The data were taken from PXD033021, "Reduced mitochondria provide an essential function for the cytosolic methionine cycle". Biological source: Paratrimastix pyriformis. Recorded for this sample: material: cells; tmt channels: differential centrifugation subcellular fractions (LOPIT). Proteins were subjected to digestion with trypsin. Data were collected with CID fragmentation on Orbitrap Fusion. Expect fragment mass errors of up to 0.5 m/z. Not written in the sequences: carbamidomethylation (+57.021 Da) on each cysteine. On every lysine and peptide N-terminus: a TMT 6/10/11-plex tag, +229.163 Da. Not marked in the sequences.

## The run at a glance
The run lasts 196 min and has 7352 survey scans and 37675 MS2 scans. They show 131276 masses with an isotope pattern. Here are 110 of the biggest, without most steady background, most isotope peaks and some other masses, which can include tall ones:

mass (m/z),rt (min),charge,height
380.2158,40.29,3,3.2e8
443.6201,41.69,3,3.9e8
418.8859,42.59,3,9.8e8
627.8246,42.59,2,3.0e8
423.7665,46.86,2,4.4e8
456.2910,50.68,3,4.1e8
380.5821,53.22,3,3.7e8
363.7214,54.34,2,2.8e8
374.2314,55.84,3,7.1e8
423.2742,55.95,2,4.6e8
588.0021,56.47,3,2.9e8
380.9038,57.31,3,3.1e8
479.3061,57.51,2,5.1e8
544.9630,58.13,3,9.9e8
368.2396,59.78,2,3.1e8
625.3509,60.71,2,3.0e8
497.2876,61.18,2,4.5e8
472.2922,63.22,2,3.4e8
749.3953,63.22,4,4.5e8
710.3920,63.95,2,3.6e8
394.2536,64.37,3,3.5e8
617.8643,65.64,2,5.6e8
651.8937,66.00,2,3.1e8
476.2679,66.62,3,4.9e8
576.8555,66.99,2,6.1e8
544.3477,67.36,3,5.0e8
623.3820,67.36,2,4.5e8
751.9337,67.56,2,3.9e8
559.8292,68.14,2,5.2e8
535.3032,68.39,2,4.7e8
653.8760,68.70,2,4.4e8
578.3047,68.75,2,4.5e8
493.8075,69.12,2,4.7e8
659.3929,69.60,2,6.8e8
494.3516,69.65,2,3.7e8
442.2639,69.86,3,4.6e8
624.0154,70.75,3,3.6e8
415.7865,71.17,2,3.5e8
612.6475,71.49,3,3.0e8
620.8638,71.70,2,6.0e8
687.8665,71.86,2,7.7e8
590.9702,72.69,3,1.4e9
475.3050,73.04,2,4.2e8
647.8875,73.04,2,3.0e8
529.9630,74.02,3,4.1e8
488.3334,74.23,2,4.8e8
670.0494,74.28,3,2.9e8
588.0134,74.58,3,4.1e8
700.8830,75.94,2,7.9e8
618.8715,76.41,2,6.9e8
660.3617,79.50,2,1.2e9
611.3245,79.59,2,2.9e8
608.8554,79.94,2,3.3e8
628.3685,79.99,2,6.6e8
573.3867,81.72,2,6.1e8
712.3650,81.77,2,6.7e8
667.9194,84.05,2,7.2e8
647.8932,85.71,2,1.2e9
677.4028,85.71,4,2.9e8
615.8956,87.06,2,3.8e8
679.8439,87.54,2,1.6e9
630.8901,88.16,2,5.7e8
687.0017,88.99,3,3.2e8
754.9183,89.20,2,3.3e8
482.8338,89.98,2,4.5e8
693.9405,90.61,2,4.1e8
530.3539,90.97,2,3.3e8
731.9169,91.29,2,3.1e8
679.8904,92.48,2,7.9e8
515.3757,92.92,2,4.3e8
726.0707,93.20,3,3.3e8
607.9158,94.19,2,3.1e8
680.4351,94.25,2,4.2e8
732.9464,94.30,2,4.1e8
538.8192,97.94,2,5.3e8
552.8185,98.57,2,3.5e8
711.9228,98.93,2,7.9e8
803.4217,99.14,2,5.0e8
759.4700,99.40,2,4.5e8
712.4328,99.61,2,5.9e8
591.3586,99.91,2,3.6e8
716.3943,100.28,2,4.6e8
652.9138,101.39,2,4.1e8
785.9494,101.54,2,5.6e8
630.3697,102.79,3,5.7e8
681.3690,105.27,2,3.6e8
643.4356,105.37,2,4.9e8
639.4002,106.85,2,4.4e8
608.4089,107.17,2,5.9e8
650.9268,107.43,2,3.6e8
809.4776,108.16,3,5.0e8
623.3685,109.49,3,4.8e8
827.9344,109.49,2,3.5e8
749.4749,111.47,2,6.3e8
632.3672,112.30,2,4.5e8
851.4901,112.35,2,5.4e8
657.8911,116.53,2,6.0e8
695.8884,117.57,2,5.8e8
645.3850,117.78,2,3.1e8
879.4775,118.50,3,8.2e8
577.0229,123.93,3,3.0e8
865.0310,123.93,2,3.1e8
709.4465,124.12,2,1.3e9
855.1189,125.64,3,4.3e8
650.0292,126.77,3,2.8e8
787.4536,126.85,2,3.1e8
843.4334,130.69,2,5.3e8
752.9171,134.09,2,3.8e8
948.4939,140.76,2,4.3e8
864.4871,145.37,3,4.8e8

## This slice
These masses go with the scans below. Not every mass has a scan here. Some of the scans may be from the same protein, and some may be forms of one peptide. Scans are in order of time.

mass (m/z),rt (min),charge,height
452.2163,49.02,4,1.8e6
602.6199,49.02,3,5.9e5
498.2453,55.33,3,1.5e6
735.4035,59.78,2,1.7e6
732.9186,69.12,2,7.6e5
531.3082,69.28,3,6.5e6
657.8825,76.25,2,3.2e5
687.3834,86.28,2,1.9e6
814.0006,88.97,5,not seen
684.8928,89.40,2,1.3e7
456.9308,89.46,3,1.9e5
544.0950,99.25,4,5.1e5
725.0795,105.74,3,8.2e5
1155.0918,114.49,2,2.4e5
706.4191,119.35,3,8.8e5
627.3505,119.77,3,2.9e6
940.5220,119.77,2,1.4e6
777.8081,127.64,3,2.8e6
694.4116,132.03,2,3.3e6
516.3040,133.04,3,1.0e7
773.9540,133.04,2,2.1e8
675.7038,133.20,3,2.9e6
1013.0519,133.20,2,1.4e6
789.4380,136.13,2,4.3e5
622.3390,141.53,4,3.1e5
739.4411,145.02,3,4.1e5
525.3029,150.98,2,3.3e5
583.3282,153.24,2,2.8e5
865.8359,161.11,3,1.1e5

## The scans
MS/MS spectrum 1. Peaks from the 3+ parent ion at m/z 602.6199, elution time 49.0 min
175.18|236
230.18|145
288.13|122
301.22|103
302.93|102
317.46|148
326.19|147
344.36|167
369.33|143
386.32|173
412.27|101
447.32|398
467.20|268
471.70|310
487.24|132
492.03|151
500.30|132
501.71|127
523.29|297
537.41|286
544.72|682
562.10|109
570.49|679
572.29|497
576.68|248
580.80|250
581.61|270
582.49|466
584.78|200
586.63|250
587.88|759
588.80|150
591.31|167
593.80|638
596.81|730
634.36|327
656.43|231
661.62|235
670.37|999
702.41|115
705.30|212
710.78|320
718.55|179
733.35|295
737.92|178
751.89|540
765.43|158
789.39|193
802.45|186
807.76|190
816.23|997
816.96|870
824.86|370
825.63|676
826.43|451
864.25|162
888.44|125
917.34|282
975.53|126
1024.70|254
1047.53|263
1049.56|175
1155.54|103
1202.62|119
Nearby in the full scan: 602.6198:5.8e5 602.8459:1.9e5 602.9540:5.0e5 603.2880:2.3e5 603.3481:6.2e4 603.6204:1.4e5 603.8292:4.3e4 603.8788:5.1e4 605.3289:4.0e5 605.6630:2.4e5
ID: RPPAMCMEHYER
P(correct): 0.99
Lower-ranked matches: none found
From: Pre-mRNA-splicing factor cef-1 (PAPYR_7033, A0ABQ8UDV5)
Annotated peaks:
- y1, 175.18
- y4^2, 302.93
- b4^2, 326.19
- b1, 386.32
- b9^3, 447.32
- y3, 467.20
- b6^2, 471.70
- b10^3, 501.71
- b7^2, 537.41
- b11^3, 544.72
- precursor-H2O^3, 596.81
- b4-NH3, 634.36
- b9^2, 670.37
- y11^2, 710.78
- y5, 733.35
- b10^2, 751.89
- b5-NH3, 765.43
- b11^2, 816.23
- y6, 864.25
- y8, 1155.54
- b8, 1202.62

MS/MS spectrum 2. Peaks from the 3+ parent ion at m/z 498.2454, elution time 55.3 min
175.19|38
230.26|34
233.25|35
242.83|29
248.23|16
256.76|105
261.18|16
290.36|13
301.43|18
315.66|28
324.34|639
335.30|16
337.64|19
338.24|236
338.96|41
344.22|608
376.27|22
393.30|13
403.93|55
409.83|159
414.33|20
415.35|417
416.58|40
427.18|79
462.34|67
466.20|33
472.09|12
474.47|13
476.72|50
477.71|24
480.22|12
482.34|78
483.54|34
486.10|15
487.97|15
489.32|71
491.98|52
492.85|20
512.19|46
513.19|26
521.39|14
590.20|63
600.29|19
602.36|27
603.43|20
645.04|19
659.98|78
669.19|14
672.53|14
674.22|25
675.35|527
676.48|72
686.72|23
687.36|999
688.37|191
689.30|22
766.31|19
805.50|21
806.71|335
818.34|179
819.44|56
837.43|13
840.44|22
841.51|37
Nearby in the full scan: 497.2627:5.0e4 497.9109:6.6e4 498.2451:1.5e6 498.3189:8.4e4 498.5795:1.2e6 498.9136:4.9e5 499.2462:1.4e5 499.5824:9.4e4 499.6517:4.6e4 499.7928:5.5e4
ID: ANPYMPYHDR
P(correct): 0.99
Lower-ranked matches: none found
From: Kinesin-like protein (PAPYR_3105, A0ABQ8UPW0)
Annotated peaks:
- y1, 175.19
- b3^2, 256.76
- b4^2, 338.24
- y5^2, 344.22
- y6^2, 409.83
- b2, 415.35
- y3, 427.18
- b3, 512.19
- y4, 590.20
- b8^2, 602.36
- b9^2, 659.98
- b4, 675.35
- b4 M+1, 676.48
- y5, 687.36
- y5 M+1, 688.37
- y6, 818.34
- y6 M+1, 819.44

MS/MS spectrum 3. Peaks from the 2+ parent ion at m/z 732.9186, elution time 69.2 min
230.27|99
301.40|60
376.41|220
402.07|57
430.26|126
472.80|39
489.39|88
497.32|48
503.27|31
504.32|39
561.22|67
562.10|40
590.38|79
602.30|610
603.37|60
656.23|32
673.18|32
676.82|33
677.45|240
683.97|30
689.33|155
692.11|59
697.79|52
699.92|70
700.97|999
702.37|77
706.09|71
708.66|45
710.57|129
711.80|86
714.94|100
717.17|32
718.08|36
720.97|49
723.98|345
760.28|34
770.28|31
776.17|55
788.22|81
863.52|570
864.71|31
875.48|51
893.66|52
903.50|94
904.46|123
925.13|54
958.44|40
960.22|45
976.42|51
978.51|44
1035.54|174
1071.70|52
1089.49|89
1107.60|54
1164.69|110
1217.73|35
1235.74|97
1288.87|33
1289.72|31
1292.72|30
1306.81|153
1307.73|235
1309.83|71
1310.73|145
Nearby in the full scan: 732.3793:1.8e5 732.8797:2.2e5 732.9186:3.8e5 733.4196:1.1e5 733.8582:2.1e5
ID: AEGDSVSTLK
P(correct): 0.99
Lower-ranked matches: none found
From: EGF-like domain-containing protein (PAPYR_2640, A0ABQ8USV8)
Annotated peaks:
- y1, 376.41
- b2, 430.26
- y2, 489.39
- y3, 590.38
- b4, 602.30
- b4 M+1, 603.37
- y4, 677.45
- b5, 689.33
- precursor-H2O^2, 723.98
- y6, 863.52
- y6 M+1, 864.71
- b7, 875.48
- b8-H2O, 958.44
- b8, 976.42
- y7, 978.51
- y8, 1035.54
- b9-H2O, 1071.70
- b9, 1089.49
- y9, 1164.69

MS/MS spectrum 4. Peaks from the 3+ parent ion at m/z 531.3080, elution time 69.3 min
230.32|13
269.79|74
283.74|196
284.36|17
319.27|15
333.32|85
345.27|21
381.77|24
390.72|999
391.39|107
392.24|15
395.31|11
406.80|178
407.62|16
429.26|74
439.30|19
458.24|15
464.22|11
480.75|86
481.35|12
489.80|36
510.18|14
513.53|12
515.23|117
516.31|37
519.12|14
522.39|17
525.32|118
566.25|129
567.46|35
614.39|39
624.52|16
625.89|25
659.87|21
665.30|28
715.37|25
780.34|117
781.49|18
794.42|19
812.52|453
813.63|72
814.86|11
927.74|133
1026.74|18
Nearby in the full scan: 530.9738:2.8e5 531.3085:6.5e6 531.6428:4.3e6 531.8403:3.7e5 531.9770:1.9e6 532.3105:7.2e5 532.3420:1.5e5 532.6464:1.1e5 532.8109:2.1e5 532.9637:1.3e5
ID: AAGHVDPTVGIAVR
P(correct): 0.99
Lower-ranked matches: none found
From: Multidrug resistance-associated protein (PAPYR_3321, A0ABQ8UMA8)
Annotated peaks:
- b4^2, 283.74
- b5^2, 333.32
- y3, 345.27
- b6^2, 390.72
- y8^2, 406.80
- b3, 429.26
- b8-H2O^2, 480.75
- b8^2, 489.80
- y5, 515.23
- y5 M+1, 516.31
- precursor-H2O^3, 525.32
- b4, 566.25
- y6, 614.39
- b12^2, 659.87
- b5, 665.30
- y7, 715.37
- b6, 780.34
- b6 M+1, 781.49
- y8, 812.52
- y8 M+1, 813.63
- y9, 927.74

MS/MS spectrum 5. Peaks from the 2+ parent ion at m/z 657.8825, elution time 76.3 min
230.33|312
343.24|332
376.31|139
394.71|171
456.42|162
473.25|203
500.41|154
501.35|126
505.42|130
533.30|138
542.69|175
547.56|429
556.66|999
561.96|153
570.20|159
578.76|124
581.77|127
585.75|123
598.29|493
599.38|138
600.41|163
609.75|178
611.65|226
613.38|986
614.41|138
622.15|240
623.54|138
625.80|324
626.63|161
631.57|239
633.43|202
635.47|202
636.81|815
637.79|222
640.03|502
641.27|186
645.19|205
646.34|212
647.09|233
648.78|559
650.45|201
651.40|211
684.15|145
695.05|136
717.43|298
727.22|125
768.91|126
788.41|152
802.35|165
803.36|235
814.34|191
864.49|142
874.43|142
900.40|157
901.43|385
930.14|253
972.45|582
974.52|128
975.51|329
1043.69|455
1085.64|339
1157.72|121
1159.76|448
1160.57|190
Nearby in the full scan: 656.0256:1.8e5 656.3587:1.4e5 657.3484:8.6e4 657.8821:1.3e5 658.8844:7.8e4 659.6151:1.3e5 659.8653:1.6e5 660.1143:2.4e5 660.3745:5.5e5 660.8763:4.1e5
ID: LASSEAAALPR
P(correct): 0.99
Lower-ranked matches: none found
From: Pre-mRNA-splicing factor cef-1 (PAPYR_7033, A0ABQ8UDV5)
Annotated peaks:
- b1, 343.24
- a3, 473.25
- y6, 598.29
- y6 M+1, 599.38
- precursor-H2O^2, 648.78
- b5, 717.43
- y7, 727.22
- b6, 788.41
- y8, 814.34
- y9, 901.43
- y10, 972.45
- b9, 1043.69

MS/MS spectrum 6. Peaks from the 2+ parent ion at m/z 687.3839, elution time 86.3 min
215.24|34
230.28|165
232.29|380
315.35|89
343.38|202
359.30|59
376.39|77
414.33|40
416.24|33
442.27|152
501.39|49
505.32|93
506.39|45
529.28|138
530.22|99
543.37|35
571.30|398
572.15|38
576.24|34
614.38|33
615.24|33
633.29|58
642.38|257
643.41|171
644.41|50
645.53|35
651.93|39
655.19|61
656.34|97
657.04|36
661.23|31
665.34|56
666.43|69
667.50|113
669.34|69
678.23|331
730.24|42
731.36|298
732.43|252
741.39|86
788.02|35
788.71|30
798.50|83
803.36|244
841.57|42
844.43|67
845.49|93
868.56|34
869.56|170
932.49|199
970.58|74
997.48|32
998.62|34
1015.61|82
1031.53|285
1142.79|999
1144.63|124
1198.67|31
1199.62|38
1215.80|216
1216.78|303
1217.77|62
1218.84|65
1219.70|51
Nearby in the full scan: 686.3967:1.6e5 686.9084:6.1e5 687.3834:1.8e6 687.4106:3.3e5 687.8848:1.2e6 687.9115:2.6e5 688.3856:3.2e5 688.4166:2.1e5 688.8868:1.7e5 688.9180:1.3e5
ID: LVELGGATGDGR
P(correct): 0.99
Lower-ranked matches: none found
From: Multidrug resistance-associated protein (PAPYR_3321, A0ABQ8UMA8)
Annotated peaks:
- y2-NH3, 215.24
- y2, 232.29
- a1, 315.35
- b1, 343.38
- a2, 414.33
- b2, 442.27
- y5, 505.32
- a3, 543.37
- b3, 571.30
- b3 M+1, 572.15
- y6, 576.24
- y7, 633.29
- a4, 656.34
- b4-H2O, 666.43
- precursor-H2O^2, 678.23
- b5, 741.39
- b6, 798.50
- y9, 803.36
- a7, 841.57
- b7, 869.56
- y10, 932.49
- b8, 970.58
- y11, 1031.53
- b10, 1142.79
- b11, 1199.62

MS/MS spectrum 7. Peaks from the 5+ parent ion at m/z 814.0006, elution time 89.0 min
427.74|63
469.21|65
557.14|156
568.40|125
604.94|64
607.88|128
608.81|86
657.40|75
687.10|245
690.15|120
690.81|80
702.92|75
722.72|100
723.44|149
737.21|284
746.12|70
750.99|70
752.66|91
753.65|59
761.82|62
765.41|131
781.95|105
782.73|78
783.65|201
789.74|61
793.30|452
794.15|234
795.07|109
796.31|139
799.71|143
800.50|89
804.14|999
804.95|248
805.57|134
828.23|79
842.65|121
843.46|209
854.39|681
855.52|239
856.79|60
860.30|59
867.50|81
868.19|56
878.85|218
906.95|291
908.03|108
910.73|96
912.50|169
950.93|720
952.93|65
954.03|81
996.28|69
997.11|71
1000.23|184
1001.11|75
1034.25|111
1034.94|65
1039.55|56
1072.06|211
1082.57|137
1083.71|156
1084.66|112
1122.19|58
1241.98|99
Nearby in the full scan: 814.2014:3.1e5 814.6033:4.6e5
ID: VVEPEAPQEEEKDEVSGAVIEDDAGEMEQHRR
P(correct): 0.99
Lower-ranked matches: none found
From: Pre-mRNA-splicing factor cef-1 (PAPYR_7033, A0ABQ8UDV5)
Annotated peaks:
- b3 or y9^2, 557.14
- b5-H2O, 765.41
- y13^2, 793.30
- b6, 854.39
- b6 M+1, 855.52
- y21^3, 867.50
- y16^2, 906.95
- b12^2, 912.50
- y17^2, 950.93
- y18^2, 1000.23
- y20^2, 1122.19

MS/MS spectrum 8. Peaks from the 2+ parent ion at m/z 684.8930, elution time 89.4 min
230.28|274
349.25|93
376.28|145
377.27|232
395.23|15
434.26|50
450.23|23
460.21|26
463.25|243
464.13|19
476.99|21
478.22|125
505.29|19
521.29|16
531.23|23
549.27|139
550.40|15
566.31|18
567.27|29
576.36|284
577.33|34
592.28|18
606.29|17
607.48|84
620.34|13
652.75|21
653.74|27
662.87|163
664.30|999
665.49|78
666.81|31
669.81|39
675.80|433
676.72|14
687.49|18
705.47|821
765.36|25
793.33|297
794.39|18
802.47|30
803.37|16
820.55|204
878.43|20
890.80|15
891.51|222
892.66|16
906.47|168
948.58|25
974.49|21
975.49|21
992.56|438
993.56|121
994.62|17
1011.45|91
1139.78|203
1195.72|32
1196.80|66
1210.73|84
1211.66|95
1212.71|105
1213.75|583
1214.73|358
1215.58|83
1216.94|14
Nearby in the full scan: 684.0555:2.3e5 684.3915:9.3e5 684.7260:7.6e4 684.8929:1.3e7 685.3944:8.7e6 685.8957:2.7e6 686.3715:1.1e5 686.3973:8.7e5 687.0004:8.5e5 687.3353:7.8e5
ID: FTADELSK
P(correct): 0.99
Lower-ranked matches: none found
From: Pre-mRNA-splicing factor cef-1 (PAPYR_7033, A0ABQ8UDV5)
Annotated peaks:
- a1, 349.25
- y1, 376.28
- b1, 377.27
- a2, 450.23
- b2-H2O, 460.21
- y2, 463.25
- y2 M+1, 464.13
- b2, 478.22
- a3, 521.29
- b3-H2O, 531.23
- b3, 549.27
- b3 M+1, 550.40
- y3, 576.36
- y3 M+1, 577.33
- b4, 664.30
- b4 M+1, 665.49
- precursor-H2O^2, 675.80
- y4, 705.47
- a5, 765.36
- b5, 793.33
- b5 M+1, 794.39
- y5-H2O, 802.47
- y5, 820.55
- y6, 891.51
- y6 M+1, 892.66
- b6, 906.47
- y7-H2O, 974.49
- y7, 992.56

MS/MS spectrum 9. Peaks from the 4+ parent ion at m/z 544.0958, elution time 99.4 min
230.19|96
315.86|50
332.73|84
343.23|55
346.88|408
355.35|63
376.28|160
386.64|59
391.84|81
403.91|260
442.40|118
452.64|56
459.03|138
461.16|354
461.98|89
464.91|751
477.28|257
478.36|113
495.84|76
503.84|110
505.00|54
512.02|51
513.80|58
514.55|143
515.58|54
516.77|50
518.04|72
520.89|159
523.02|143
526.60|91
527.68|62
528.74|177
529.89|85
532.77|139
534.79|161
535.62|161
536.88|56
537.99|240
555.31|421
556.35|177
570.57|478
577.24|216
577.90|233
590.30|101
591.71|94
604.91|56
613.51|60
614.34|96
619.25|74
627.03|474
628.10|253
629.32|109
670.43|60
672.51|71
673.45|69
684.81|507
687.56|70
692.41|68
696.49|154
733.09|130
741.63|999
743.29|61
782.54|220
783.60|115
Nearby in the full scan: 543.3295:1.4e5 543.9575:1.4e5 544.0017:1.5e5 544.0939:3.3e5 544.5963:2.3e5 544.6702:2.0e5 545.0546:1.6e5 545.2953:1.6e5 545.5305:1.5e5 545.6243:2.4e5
ID: LVLHNDIKPANVLLR
P(correct): 0.99
Lower-ranked matches: none found
From: Protein kinase domain-containing protein (PAPYR_4606, A0ABQ8UMT7)
Annotated peaks:
- b4^2, 346.88
- y7^2, 391.84
- b5^2, 403.91
- b2, 442.40
- b6^2, 461.16
- b8^3, 464.91
- b7^2, 518.04
- b3, 555.31
- b3 M+1, 556.35
- y8^2, 570.57
- y5, 614.34
- y9^2, 627.03
- y10^2, 684.81
- b4, 692.41
- b8^2, 696.49
- y11^2, 741.63
- y7, 782.54
- y7 M+1, 783.60

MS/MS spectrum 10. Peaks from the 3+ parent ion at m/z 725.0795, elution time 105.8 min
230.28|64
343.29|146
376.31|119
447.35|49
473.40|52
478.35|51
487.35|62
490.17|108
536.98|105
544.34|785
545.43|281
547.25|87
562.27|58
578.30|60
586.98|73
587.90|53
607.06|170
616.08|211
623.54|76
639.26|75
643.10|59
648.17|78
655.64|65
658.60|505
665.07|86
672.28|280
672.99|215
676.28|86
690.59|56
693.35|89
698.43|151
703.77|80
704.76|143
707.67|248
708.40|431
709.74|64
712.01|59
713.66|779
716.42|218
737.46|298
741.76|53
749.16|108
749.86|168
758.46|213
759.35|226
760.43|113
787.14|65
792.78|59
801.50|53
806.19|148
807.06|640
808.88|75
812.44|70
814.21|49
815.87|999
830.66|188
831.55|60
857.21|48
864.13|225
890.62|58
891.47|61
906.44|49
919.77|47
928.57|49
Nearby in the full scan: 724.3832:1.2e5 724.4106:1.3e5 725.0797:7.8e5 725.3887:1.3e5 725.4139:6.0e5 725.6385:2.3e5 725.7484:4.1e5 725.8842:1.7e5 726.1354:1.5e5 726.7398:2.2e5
ID: FHMQSLVTGIATNPAK
P(correct): 0.99
Lower-ranked matches: none found
From: Glycine cleavage system protein L (PAPYR_5544, A0ABQ8UH81)
Annotated peaks:
- y1, 376.31
- y2, 447.35
- b6^2, 487.35
- b7^2, 536.98
- y3, 544.34
- y3 M+1, 545.43
- b9-H2O^2, 607.06
- b9^2, 616.08
- y4, 658.60
- b10^2, 672.28
- b12^2, 758.46
- y5, 759.35
- y5 M+1, 760.43
- y6-H2O, 812.44
- b13^2, 815.87
- y6 or y14^2, 830.66
- b14^2, 864.13

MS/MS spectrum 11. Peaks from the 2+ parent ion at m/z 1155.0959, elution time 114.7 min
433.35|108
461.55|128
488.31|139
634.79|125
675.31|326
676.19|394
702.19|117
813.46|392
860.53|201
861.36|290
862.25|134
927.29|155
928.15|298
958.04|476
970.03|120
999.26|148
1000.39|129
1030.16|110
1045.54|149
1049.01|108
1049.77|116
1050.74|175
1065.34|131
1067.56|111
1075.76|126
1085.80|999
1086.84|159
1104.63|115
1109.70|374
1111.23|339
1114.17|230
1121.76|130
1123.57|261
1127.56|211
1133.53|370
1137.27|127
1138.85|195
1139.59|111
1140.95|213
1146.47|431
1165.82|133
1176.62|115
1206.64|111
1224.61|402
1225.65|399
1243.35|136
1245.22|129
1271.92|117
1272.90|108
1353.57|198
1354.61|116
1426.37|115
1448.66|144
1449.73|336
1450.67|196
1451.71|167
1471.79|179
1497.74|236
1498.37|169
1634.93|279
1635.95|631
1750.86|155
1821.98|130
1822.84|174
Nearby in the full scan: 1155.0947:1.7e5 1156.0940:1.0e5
ID: GTTADYSLADSANPEVLSIR
P(correct): 0.90
Lower-ranked matches: none found
From: Uncharacterized protein (PAPYR_468, A0ABQ8UY47)
Annotated peaks:
- y4, 488.31
- b5, 675.31
- y7, 813.46
- y10-H2O, 1067.56
- y10, 1085.80
- y10 M+1, 1086.84
- b9, 1109.70
- precursor-H2O^2, 1146.47
- b10-H2O, 1206.64
- b10, 1224.61
- y12, 1271.92
- y12 M+1, 1272.90
- y14, 1471.79
- y15, 1634.93
- b16, 1821.98
- b16 M+1, 1822.84

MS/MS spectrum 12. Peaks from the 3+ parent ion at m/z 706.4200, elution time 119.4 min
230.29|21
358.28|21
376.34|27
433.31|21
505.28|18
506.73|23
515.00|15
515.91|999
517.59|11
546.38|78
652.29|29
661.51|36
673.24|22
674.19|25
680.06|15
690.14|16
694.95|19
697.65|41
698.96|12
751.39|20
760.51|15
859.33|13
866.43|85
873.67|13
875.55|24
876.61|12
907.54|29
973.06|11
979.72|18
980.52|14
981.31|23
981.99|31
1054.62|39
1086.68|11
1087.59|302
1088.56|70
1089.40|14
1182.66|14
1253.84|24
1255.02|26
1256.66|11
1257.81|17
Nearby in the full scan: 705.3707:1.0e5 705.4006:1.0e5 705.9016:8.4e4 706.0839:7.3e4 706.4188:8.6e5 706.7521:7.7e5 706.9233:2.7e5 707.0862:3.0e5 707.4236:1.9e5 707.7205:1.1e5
ID: WQEWLDPSIKK
P(correct): 0.80
Lower-ranked matches: none found
From: Pre-mRNA-splicing factor cef-1 (PAPYR_7033, A0ABQ8UDV5), if the peptide is right
Annotated peaks:
- y1-H2O, 358.28
- y1, 376.34
- y5^2, 515.91
- b3, 673.24
- b6, 1087.59
- b6 M+1, 1088.56

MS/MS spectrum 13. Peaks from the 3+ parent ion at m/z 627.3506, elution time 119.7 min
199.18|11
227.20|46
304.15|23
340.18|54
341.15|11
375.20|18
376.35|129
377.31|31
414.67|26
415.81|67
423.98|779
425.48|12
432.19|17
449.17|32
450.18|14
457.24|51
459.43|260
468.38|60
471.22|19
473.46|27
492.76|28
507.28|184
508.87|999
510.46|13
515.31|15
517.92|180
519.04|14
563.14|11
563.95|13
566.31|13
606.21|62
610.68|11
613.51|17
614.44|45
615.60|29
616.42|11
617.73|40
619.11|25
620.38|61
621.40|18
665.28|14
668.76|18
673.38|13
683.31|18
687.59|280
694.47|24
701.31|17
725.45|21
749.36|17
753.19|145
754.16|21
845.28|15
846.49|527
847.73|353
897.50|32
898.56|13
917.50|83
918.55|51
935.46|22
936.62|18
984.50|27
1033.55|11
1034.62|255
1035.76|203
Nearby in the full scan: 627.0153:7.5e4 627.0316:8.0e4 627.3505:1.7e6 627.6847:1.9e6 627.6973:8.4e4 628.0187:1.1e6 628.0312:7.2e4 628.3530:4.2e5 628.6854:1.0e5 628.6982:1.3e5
ID: GGNGVSFSVPEIMK
P(correct): 0.99
Lower-ranked matches: none found
From: Glycine cleavage system protein L (PAPYR_5544, A0ABQ8UH81)
Annotated peaks:
- y1, 376.35
- y1 M+1, 377.31
- b7-H2O^2, 415.81
- y5^2, 423.98
- b8-H2O^2, 459.43
- b8^2, 468.38
- y6^2, 473.46
- y2, 507.28
- b9-H2O^2, 508.87
- b9^2, 517.92
- b5, 614.44
- y3, 620.38
- y3 M+1, 621.40
- b12^2, 687.59
- b13^2, 753.19
- y5, 846.49
- b8-H2O, 917.50
- b8-H2O M+1, 918.55
- b8, 935.46
- b9, 1034.62
- b9 M+1, 1035.76

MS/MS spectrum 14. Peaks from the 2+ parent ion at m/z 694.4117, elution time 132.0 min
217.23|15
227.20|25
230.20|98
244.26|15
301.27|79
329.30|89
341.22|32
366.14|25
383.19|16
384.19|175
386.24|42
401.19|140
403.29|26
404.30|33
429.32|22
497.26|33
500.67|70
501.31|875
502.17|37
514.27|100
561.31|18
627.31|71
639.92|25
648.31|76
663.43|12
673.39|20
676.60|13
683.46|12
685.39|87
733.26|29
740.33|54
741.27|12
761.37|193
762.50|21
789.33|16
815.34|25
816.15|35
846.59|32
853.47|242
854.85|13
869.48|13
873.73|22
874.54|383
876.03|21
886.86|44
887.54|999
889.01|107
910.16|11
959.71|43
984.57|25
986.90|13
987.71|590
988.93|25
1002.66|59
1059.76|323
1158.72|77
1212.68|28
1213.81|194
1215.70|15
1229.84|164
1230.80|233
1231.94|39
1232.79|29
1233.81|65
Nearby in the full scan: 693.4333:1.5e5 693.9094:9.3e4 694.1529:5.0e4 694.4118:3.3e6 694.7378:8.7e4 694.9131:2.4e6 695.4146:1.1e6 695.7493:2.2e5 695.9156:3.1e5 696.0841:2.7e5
ID: VGDFLLLPER
P(correct): 0.99
Lower-ranked matches: none found
From: Multidrug resistance-associated protein (PAPYR_3321, A0ABQ8UMA8)
Annotated peaks:
- a1, 301.27
- b1, 329.30
- y3-NH3, 384.19
- b2, 386.24
- y3, 401.19
- y4-NH3, 497.26
- b3, 501.31
- b3 M+1, 502.17
- y4, 514.27
- y5, 627.31
- b4, 648.31
- precursor-H2O^2, 685.39
- y6, 740.33
- y6 M+1, 741.27
- b5, 761.37
- b5 M+1, 762.50
- a6, 846.59
- b6, 874.54
- y7, 887.54
- a7, 959.71
- y8-H2O, 984.57
- b7, 987.71
- y8, 1002.66
- y9, 1059.76
- b9, 1213.81

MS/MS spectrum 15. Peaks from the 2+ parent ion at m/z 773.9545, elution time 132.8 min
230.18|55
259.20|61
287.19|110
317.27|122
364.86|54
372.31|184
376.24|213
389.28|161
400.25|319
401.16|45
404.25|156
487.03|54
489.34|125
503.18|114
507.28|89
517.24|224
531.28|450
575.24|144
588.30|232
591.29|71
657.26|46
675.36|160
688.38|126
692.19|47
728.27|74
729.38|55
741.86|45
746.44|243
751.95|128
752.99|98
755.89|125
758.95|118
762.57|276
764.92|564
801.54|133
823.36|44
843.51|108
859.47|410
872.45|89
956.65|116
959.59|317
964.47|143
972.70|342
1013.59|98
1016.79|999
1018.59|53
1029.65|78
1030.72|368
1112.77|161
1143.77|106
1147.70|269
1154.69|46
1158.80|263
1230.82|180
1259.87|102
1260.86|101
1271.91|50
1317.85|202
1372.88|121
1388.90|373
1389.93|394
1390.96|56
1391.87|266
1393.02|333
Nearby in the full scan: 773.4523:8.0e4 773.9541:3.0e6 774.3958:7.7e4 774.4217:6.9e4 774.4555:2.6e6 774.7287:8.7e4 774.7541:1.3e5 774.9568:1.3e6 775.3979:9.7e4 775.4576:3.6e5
ID: SSLASALIGEITR
P(correct): 0.99
Lower-ranked matches: none found
From: Multidrug resistance-associated protein (PAPYR_3321, A0ABQ8UMA8)
Annotated peaks:
- y2-NH3, 259.20
- b1, 317.27
- y3-NH3, 372.31
- a2, 376.24
- y3, 389.28
- b2, 404.25
- a3, 489.34
- b3, 517.24
- y5, 575.24
- b4, 588.30
- b5-H2O, 657.26
- b5, 675.36
- y6, 688.38
- b6-H2O, 728.27
- b6, 746.44
- precursor-H2O^2, 764.92
- y7, 801.54
- b7, 859.47
- y8, 872.45
- y9, 959.59
- b8, 972.70
- y10-NH3, 1013.59
- b9, 1029.65
- y10, 1030.72
- y11, 1143.77
- b10, 1158.80
- y12, 1230.82
- b11, 1271.91
- b12, 1372.88

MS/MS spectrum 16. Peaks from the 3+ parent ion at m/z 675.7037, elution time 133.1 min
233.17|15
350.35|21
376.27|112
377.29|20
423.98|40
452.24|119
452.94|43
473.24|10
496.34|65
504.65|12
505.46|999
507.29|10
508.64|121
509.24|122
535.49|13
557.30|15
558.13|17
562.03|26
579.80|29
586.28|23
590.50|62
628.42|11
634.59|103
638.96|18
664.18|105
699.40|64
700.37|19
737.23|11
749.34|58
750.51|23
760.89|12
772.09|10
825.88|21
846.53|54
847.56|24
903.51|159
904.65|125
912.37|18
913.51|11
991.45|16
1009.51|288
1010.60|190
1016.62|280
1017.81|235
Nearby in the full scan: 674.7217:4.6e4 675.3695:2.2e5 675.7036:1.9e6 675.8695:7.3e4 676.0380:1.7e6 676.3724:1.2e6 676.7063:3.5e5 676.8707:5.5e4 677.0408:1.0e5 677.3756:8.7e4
ID: ENILFGLPYDEEK
P(correct): 0.99
Lower-ranked matches: none found
From: Multidrug resistance-associated protein (PAPYR_3321, A0ABQ8UMA8)
Annotated peaks:
- b4^2, 350.35
- y1, 376.27
- y1 M+1, 377.29
- b6^2, 452.24
- b2, 473.24
- y6-H2O^2, 496.34
- y6^2 or y2, 505.46
- b7^2, 509.24
- y7^2, 562.03
- b3, 586.28
- y8^2, 590.50
- y9^2, 664.18
- b4, 699.40
- b4 M+1, 700.37
- y4, 749.34
- y4 M+1, 750.51
- b5, 846.53
- b5 M+1, 847.56
- b6, 903.51
- y6, 1009.51
- y6 M+1, 1010.60
- b7, 1016.62

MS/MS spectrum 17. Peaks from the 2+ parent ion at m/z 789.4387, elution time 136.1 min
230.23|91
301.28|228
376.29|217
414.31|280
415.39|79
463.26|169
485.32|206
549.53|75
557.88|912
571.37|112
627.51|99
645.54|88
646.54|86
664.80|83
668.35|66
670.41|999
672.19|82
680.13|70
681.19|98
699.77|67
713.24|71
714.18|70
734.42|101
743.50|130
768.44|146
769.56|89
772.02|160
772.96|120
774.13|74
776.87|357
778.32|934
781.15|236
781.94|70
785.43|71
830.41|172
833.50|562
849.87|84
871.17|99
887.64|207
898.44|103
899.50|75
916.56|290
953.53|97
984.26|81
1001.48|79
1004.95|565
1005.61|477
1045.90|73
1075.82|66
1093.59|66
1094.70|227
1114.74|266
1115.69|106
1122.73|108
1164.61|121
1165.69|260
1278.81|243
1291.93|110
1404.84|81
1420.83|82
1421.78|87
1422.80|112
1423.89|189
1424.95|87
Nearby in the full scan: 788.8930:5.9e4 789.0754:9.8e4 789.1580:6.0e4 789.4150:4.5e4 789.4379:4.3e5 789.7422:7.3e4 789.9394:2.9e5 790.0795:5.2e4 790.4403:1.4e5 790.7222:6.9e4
ID: ALAGQDIFNMLR
P(correct): 0.99
Lower-ranked matches: none found
From: Kinesin-like protein (PAPYR_3105, A0ABQ8UPW0)
Annotated peaks:
- b1, 301.28
- b2, 414.31
- b2 M+1, 415.39
- b3, 485.32
- b5, 670.41
- b6-NH3, 768.44
- b6-NH3 M+1, 769.56
- b6, 785.43
- b7, 898.44
- b7 M+1, 899.50
- y9, 1093.59
- y10, 1164.61

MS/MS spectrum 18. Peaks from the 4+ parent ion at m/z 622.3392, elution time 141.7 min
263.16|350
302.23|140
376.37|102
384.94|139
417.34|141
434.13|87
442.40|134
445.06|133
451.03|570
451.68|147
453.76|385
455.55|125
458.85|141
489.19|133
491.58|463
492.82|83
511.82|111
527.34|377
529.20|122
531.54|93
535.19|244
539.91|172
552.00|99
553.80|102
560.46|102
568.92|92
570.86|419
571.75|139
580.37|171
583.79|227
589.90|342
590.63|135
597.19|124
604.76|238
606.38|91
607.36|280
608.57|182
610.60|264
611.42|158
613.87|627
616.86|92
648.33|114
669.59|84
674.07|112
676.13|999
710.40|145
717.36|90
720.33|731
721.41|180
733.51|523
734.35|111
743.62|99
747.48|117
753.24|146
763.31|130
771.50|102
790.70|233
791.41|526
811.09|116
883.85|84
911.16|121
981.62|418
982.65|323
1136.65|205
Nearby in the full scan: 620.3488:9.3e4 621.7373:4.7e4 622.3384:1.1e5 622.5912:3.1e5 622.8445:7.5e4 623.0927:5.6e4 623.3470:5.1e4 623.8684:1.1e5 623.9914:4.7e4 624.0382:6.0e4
ID: DVYLWDDPLSAVDVHVGK
P(correct): 0.99
Lower-ranked matches: none found
From: Multidrug resistance-associated protein (PAPYR_3321, A0ABQ8UMA8)
Annotated peaks:
- y1, 376.37
- y5^2, 384.94
- y6^2, 442.40
- y11^3, 451.03
- y8^2, 527.34
- y9^2, 570.86
- y14^3, 589.90
- b3, 607.36
- y4, 669.59
- b9^2, 674.07
- y11^2, 676.13
- b10^2, 717.36
- b4, 720.33
- b4 M+1, 721.41
- y12^2, 733.51
- b11^2, 753.24
- y13^2, 791.41
- b7, 1136.65

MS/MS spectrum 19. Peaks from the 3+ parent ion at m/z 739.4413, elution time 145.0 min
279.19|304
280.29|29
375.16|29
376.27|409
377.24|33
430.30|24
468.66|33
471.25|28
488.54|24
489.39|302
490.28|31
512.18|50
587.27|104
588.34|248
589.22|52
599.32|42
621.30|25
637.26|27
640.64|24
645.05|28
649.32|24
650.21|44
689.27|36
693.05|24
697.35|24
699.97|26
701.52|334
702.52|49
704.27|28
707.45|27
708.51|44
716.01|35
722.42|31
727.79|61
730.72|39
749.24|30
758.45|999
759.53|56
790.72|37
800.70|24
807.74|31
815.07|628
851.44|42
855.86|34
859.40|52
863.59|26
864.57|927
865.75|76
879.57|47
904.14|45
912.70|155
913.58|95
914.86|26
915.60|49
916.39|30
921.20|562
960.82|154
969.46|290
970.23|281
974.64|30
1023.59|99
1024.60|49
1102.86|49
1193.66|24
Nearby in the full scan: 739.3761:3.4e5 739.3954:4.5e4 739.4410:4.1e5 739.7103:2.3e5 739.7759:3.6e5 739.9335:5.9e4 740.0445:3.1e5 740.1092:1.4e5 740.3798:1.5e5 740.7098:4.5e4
ID: QLQFLDQADQVIVLK
P(correct): 0.99
Lower-ranked matches: none found
From: Multidrug resistance-associated protein (PAPYR_3321, A0ABQ8UMA8)
Annotated peaks:
- y1, 376.27
- y1 M+1, 377.24
- b2, 471.25
- y2, 489.39
- y2 M+1, 490.28
- b8^2, 587.27
- y3, 588.34
- y3 M+1, 589.22
- b3, 599.32
- y4, 701.52
- y4 M+1, 702.52
- b11^2, 758.45
- b12^2, 815.07
- b5, 859.40
- b13^2, 864.57
- b14^2, 921.20
- b6, 974.64

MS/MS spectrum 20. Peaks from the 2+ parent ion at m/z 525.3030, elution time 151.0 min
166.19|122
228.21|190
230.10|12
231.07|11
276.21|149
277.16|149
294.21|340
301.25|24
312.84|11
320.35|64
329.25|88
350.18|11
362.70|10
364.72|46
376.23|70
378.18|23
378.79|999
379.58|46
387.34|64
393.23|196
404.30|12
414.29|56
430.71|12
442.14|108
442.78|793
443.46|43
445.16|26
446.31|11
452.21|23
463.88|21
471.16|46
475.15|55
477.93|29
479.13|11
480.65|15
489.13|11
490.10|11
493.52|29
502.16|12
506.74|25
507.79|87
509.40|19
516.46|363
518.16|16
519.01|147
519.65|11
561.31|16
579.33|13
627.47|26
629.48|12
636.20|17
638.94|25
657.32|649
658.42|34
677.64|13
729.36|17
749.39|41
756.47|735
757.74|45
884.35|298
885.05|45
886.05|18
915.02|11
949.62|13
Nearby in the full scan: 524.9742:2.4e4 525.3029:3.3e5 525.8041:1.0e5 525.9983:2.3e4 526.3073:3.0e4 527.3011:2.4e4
ID: ALGWVQF
P(correct): 0.99
Lower-ranked matches: none found
From: Multidrug resistance-associated protein (PAPYR_3321, A0ABQ8UMA8)
Annotated peaks:
- y1, 166.19
- y2-H2O, 276.21
- y2, 294.21
- b1, 301.25
- y3-NH3, 376.23
- y3, 393.23
- b2, 414.29
- a3, 443.46
- b3, 471.16
- precursor-H2O^2, 516.46
- b4, 657.32
- b4 M+1, 658.42
- y6, 749.39
- b5, 756.47
- b6, 884.35

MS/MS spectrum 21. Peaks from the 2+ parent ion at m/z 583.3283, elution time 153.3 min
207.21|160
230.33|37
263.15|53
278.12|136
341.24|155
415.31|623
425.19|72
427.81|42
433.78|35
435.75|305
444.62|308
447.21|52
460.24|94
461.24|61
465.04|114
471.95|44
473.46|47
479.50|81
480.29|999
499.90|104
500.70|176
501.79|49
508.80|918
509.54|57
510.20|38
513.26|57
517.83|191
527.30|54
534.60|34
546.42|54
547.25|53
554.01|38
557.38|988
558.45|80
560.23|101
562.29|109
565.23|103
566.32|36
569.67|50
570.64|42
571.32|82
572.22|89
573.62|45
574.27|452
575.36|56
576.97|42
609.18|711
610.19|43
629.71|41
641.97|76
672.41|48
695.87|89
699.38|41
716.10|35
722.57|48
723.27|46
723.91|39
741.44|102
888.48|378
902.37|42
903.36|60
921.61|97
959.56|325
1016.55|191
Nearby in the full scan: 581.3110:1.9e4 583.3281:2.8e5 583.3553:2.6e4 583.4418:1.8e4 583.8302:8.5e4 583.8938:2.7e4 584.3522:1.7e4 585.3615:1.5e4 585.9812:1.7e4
ID: TLLPSFAGM
P(correct): 0.99
Lower-ranked matches: none found
From: Pre-mRNA-splicing factor cef-1 (PAPYR_7033, A0ABQ8UDV5)
Annotated peaks:
- y2, 207.21
- y3, 278.12
- y4, 425.19
- b3, 557.38
- b3 M+1, 558.45
- precursor-H2O^2, 574.27
- y6, 609.18
- y6 M+1, 610.19
- b5, 741.44
- b6, 888.48
- b7, 959.56
- b8, 1016.55

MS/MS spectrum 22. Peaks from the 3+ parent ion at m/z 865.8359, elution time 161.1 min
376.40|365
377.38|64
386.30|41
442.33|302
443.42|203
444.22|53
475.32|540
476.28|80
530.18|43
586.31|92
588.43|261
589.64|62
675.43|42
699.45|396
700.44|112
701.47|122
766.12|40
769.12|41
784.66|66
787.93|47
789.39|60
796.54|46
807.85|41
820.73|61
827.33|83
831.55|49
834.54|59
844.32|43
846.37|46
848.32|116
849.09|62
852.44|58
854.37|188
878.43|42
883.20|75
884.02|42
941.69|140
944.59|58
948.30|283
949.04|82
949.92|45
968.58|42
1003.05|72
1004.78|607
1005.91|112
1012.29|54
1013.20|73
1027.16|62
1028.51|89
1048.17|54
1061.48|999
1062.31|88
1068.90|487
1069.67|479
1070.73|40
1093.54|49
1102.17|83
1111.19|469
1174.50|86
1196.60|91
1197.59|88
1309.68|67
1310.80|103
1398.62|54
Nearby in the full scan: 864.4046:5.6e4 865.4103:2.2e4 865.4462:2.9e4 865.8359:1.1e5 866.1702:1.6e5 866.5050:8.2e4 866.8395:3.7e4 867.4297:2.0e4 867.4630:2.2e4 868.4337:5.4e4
ID: GVLSLPAPQ(deam)VSDEELELIVK
P(correct): 0.65
Lower-ranked matches: none found
From: Pre-mRNA-splicing factor cef-1 (PAPYR_7033, A0ABQ8UDV5), if the peptide is right
Annotated peaks:
- y1, 376.40
- y1 M+1, 377.38
- b2, 386.30
- y2, 475.32
- y2 M+1, 476.28
- b4, 586.31
- y3, 588.43
- b5, 699.45
- b5 M+1, 700.44
- y4, 701.47
- b6, 796.54
- b14^2, 827.33
- b16^2, 948.30
- y15^2, 949.04
- b17^2, 1004.78
- b18^2, 1061.48
- b9, 1093.54

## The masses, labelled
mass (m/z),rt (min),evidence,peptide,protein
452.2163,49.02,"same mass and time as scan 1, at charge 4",RPPAMCMEHYER,Pre-mRNA-splicing factor cef-1 (A0ABQ8UDV5)
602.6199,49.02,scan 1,RPPAMCMEHYER,Pre-mRNA-splicing factor cef-1 (A0ABQ8UDV5)
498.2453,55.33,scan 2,ANPYMPYHDR,Kinesin-like protein (A0ABQ8UPW0)
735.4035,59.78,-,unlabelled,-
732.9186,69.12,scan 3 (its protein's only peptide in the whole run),AEGDSVSTLK,EGF-like domain-containing protein (A0ABQ8USV8) (rests on one peptide)
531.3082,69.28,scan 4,AAGHVDPTVGIAVR,Multidrug resistance-associated protein (A0ABQ8UMA8)
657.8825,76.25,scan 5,LASSEAAALPR,Pre-mRNA-splicing factor cef-1 (A0ABQ8UDV5)
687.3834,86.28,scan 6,LVELGGATGDGR,Multidrug resistance-associated protein (A0ABQ8UMA8)
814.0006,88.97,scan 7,VVEPEAPQEEEKDEVSGAVIEDDAGEMEQHRR,Pre-mRNA-splicing factor cef-1 (A0ABQ8UDV5)
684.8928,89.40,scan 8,FTADELSK,Pre-mRNA-splicing factor cef-1 (A0ABQ8UDV5)
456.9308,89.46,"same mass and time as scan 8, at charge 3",FTADELSK,Pre-mRNA-splicing factor cef-1 (A0ABQ8UDV5)
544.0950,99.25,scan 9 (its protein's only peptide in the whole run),LVLHNDIKPANVLLR,Protein kinase domain-containing protein (A0ABQ8UMT7) (rests on one peptide)
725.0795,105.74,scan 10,FHMQSLVTGIATNPAK,Glycine cleavage system protein L (A0ABQ8UH81)
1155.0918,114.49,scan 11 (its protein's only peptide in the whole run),GTTADYSLADSANPEVLSIR,Uncharacterized protein (A0ABQ8UY47) (rests on one peptide)
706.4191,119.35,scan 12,WQEWLDPSIKK (uncertain),"Pre-mRNA-splicing factor cef-1 (A0ABQ8UDV5), if the peptide is right"
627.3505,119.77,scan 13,GGNGVSFSVPEIMK,Glycine cleavage system protein L (A0ABQ8UH81)
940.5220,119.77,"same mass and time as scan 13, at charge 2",GGNGVSFSVPEIMK,Glycine cleavage system protein L (A0ABQ8UH81)
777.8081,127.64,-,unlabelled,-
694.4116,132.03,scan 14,VGDFLLLPER,Multidrug resistance-associated protein (A0ABQ8UMA8)
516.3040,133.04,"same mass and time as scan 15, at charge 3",SSLASALIGEITR,Multidrug resistance-associated protein (A0ABQ8UMA8)
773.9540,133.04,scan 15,SSLASALIGEITR,Multidrug resistance-associated protein (A0ABQ8UMA8)
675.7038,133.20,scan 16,ENILFGLPYDEEK,Multidrug resistance-associated protein (A0ABQ8UMA8)
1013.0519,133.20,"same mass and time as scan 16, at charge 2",ENILFGLPYDEEK,Multidrug resistance-associated protein (A0ABQ8UMA8)
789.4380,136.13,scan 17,ALAGQDIFNMLR,Kinesin-like protein (A0ABQ8UPW0)
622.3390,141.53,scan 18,DVYLWDDPLSAVDVHVGK,Multidrug resistance-associated protein (A0ABQ8UMA8)
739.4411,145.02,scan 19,QLQFLDQADQVIVLK,Multidrug resistance-associated protein (A0ABQ8UMA8)
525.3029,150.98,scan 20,ALGWVQF,Multidrug resistance-associated protein (A0ABQ8UMA8)
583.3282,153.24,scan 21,TLLPSFAGM,Pre-mRNA-splicing factor cef-1 (A0ABQ8UDV5)
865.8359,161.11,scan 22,GVLSLPAPQ(deam)VSDEELELIVK (uncertain),"Pre-mRNA-splicing factor cef-1 (A0ABQ8UDV5), if the peptide is right"

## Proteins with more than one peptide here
- Scans 1, 5, 7, 8 and 21: 5 peptides of Pre-mRNA-splicing factor cef-1 (PAPYR_7033, A0ABQ8UDV5). These scans cover residues 68-79, 313-321, 455-486, 569-576 and 693-703 of its 771 residues. Scans 12 and 22 may belong here too.
- Scans 2 and 17: 2 peptides of Kinesin-like protein (PAPYR_3105, A0ABQ8UPW0). These scans cover residues 77-86 and 241-252 of its 408 residues.
- Scans 4, 6, 14, 15, 16, 18, 19 and 20: 8 peptides of Multidrug resistance-associated protein (PAPYR_3321, A0ABQ8UMA8). These scans cover residues 475-484, 498-511, 674-686, 713-725, 776-793, 815-829, 1013-1019 and 1293-1304 of its 1503 residues.
- Scans 10 and 13: 2 peptides of Glycine cleavage system protein L (PAPYR_5544, A0ABQ8UH81). These scans cover residues 72-85 and 231-246 of its 493 residues.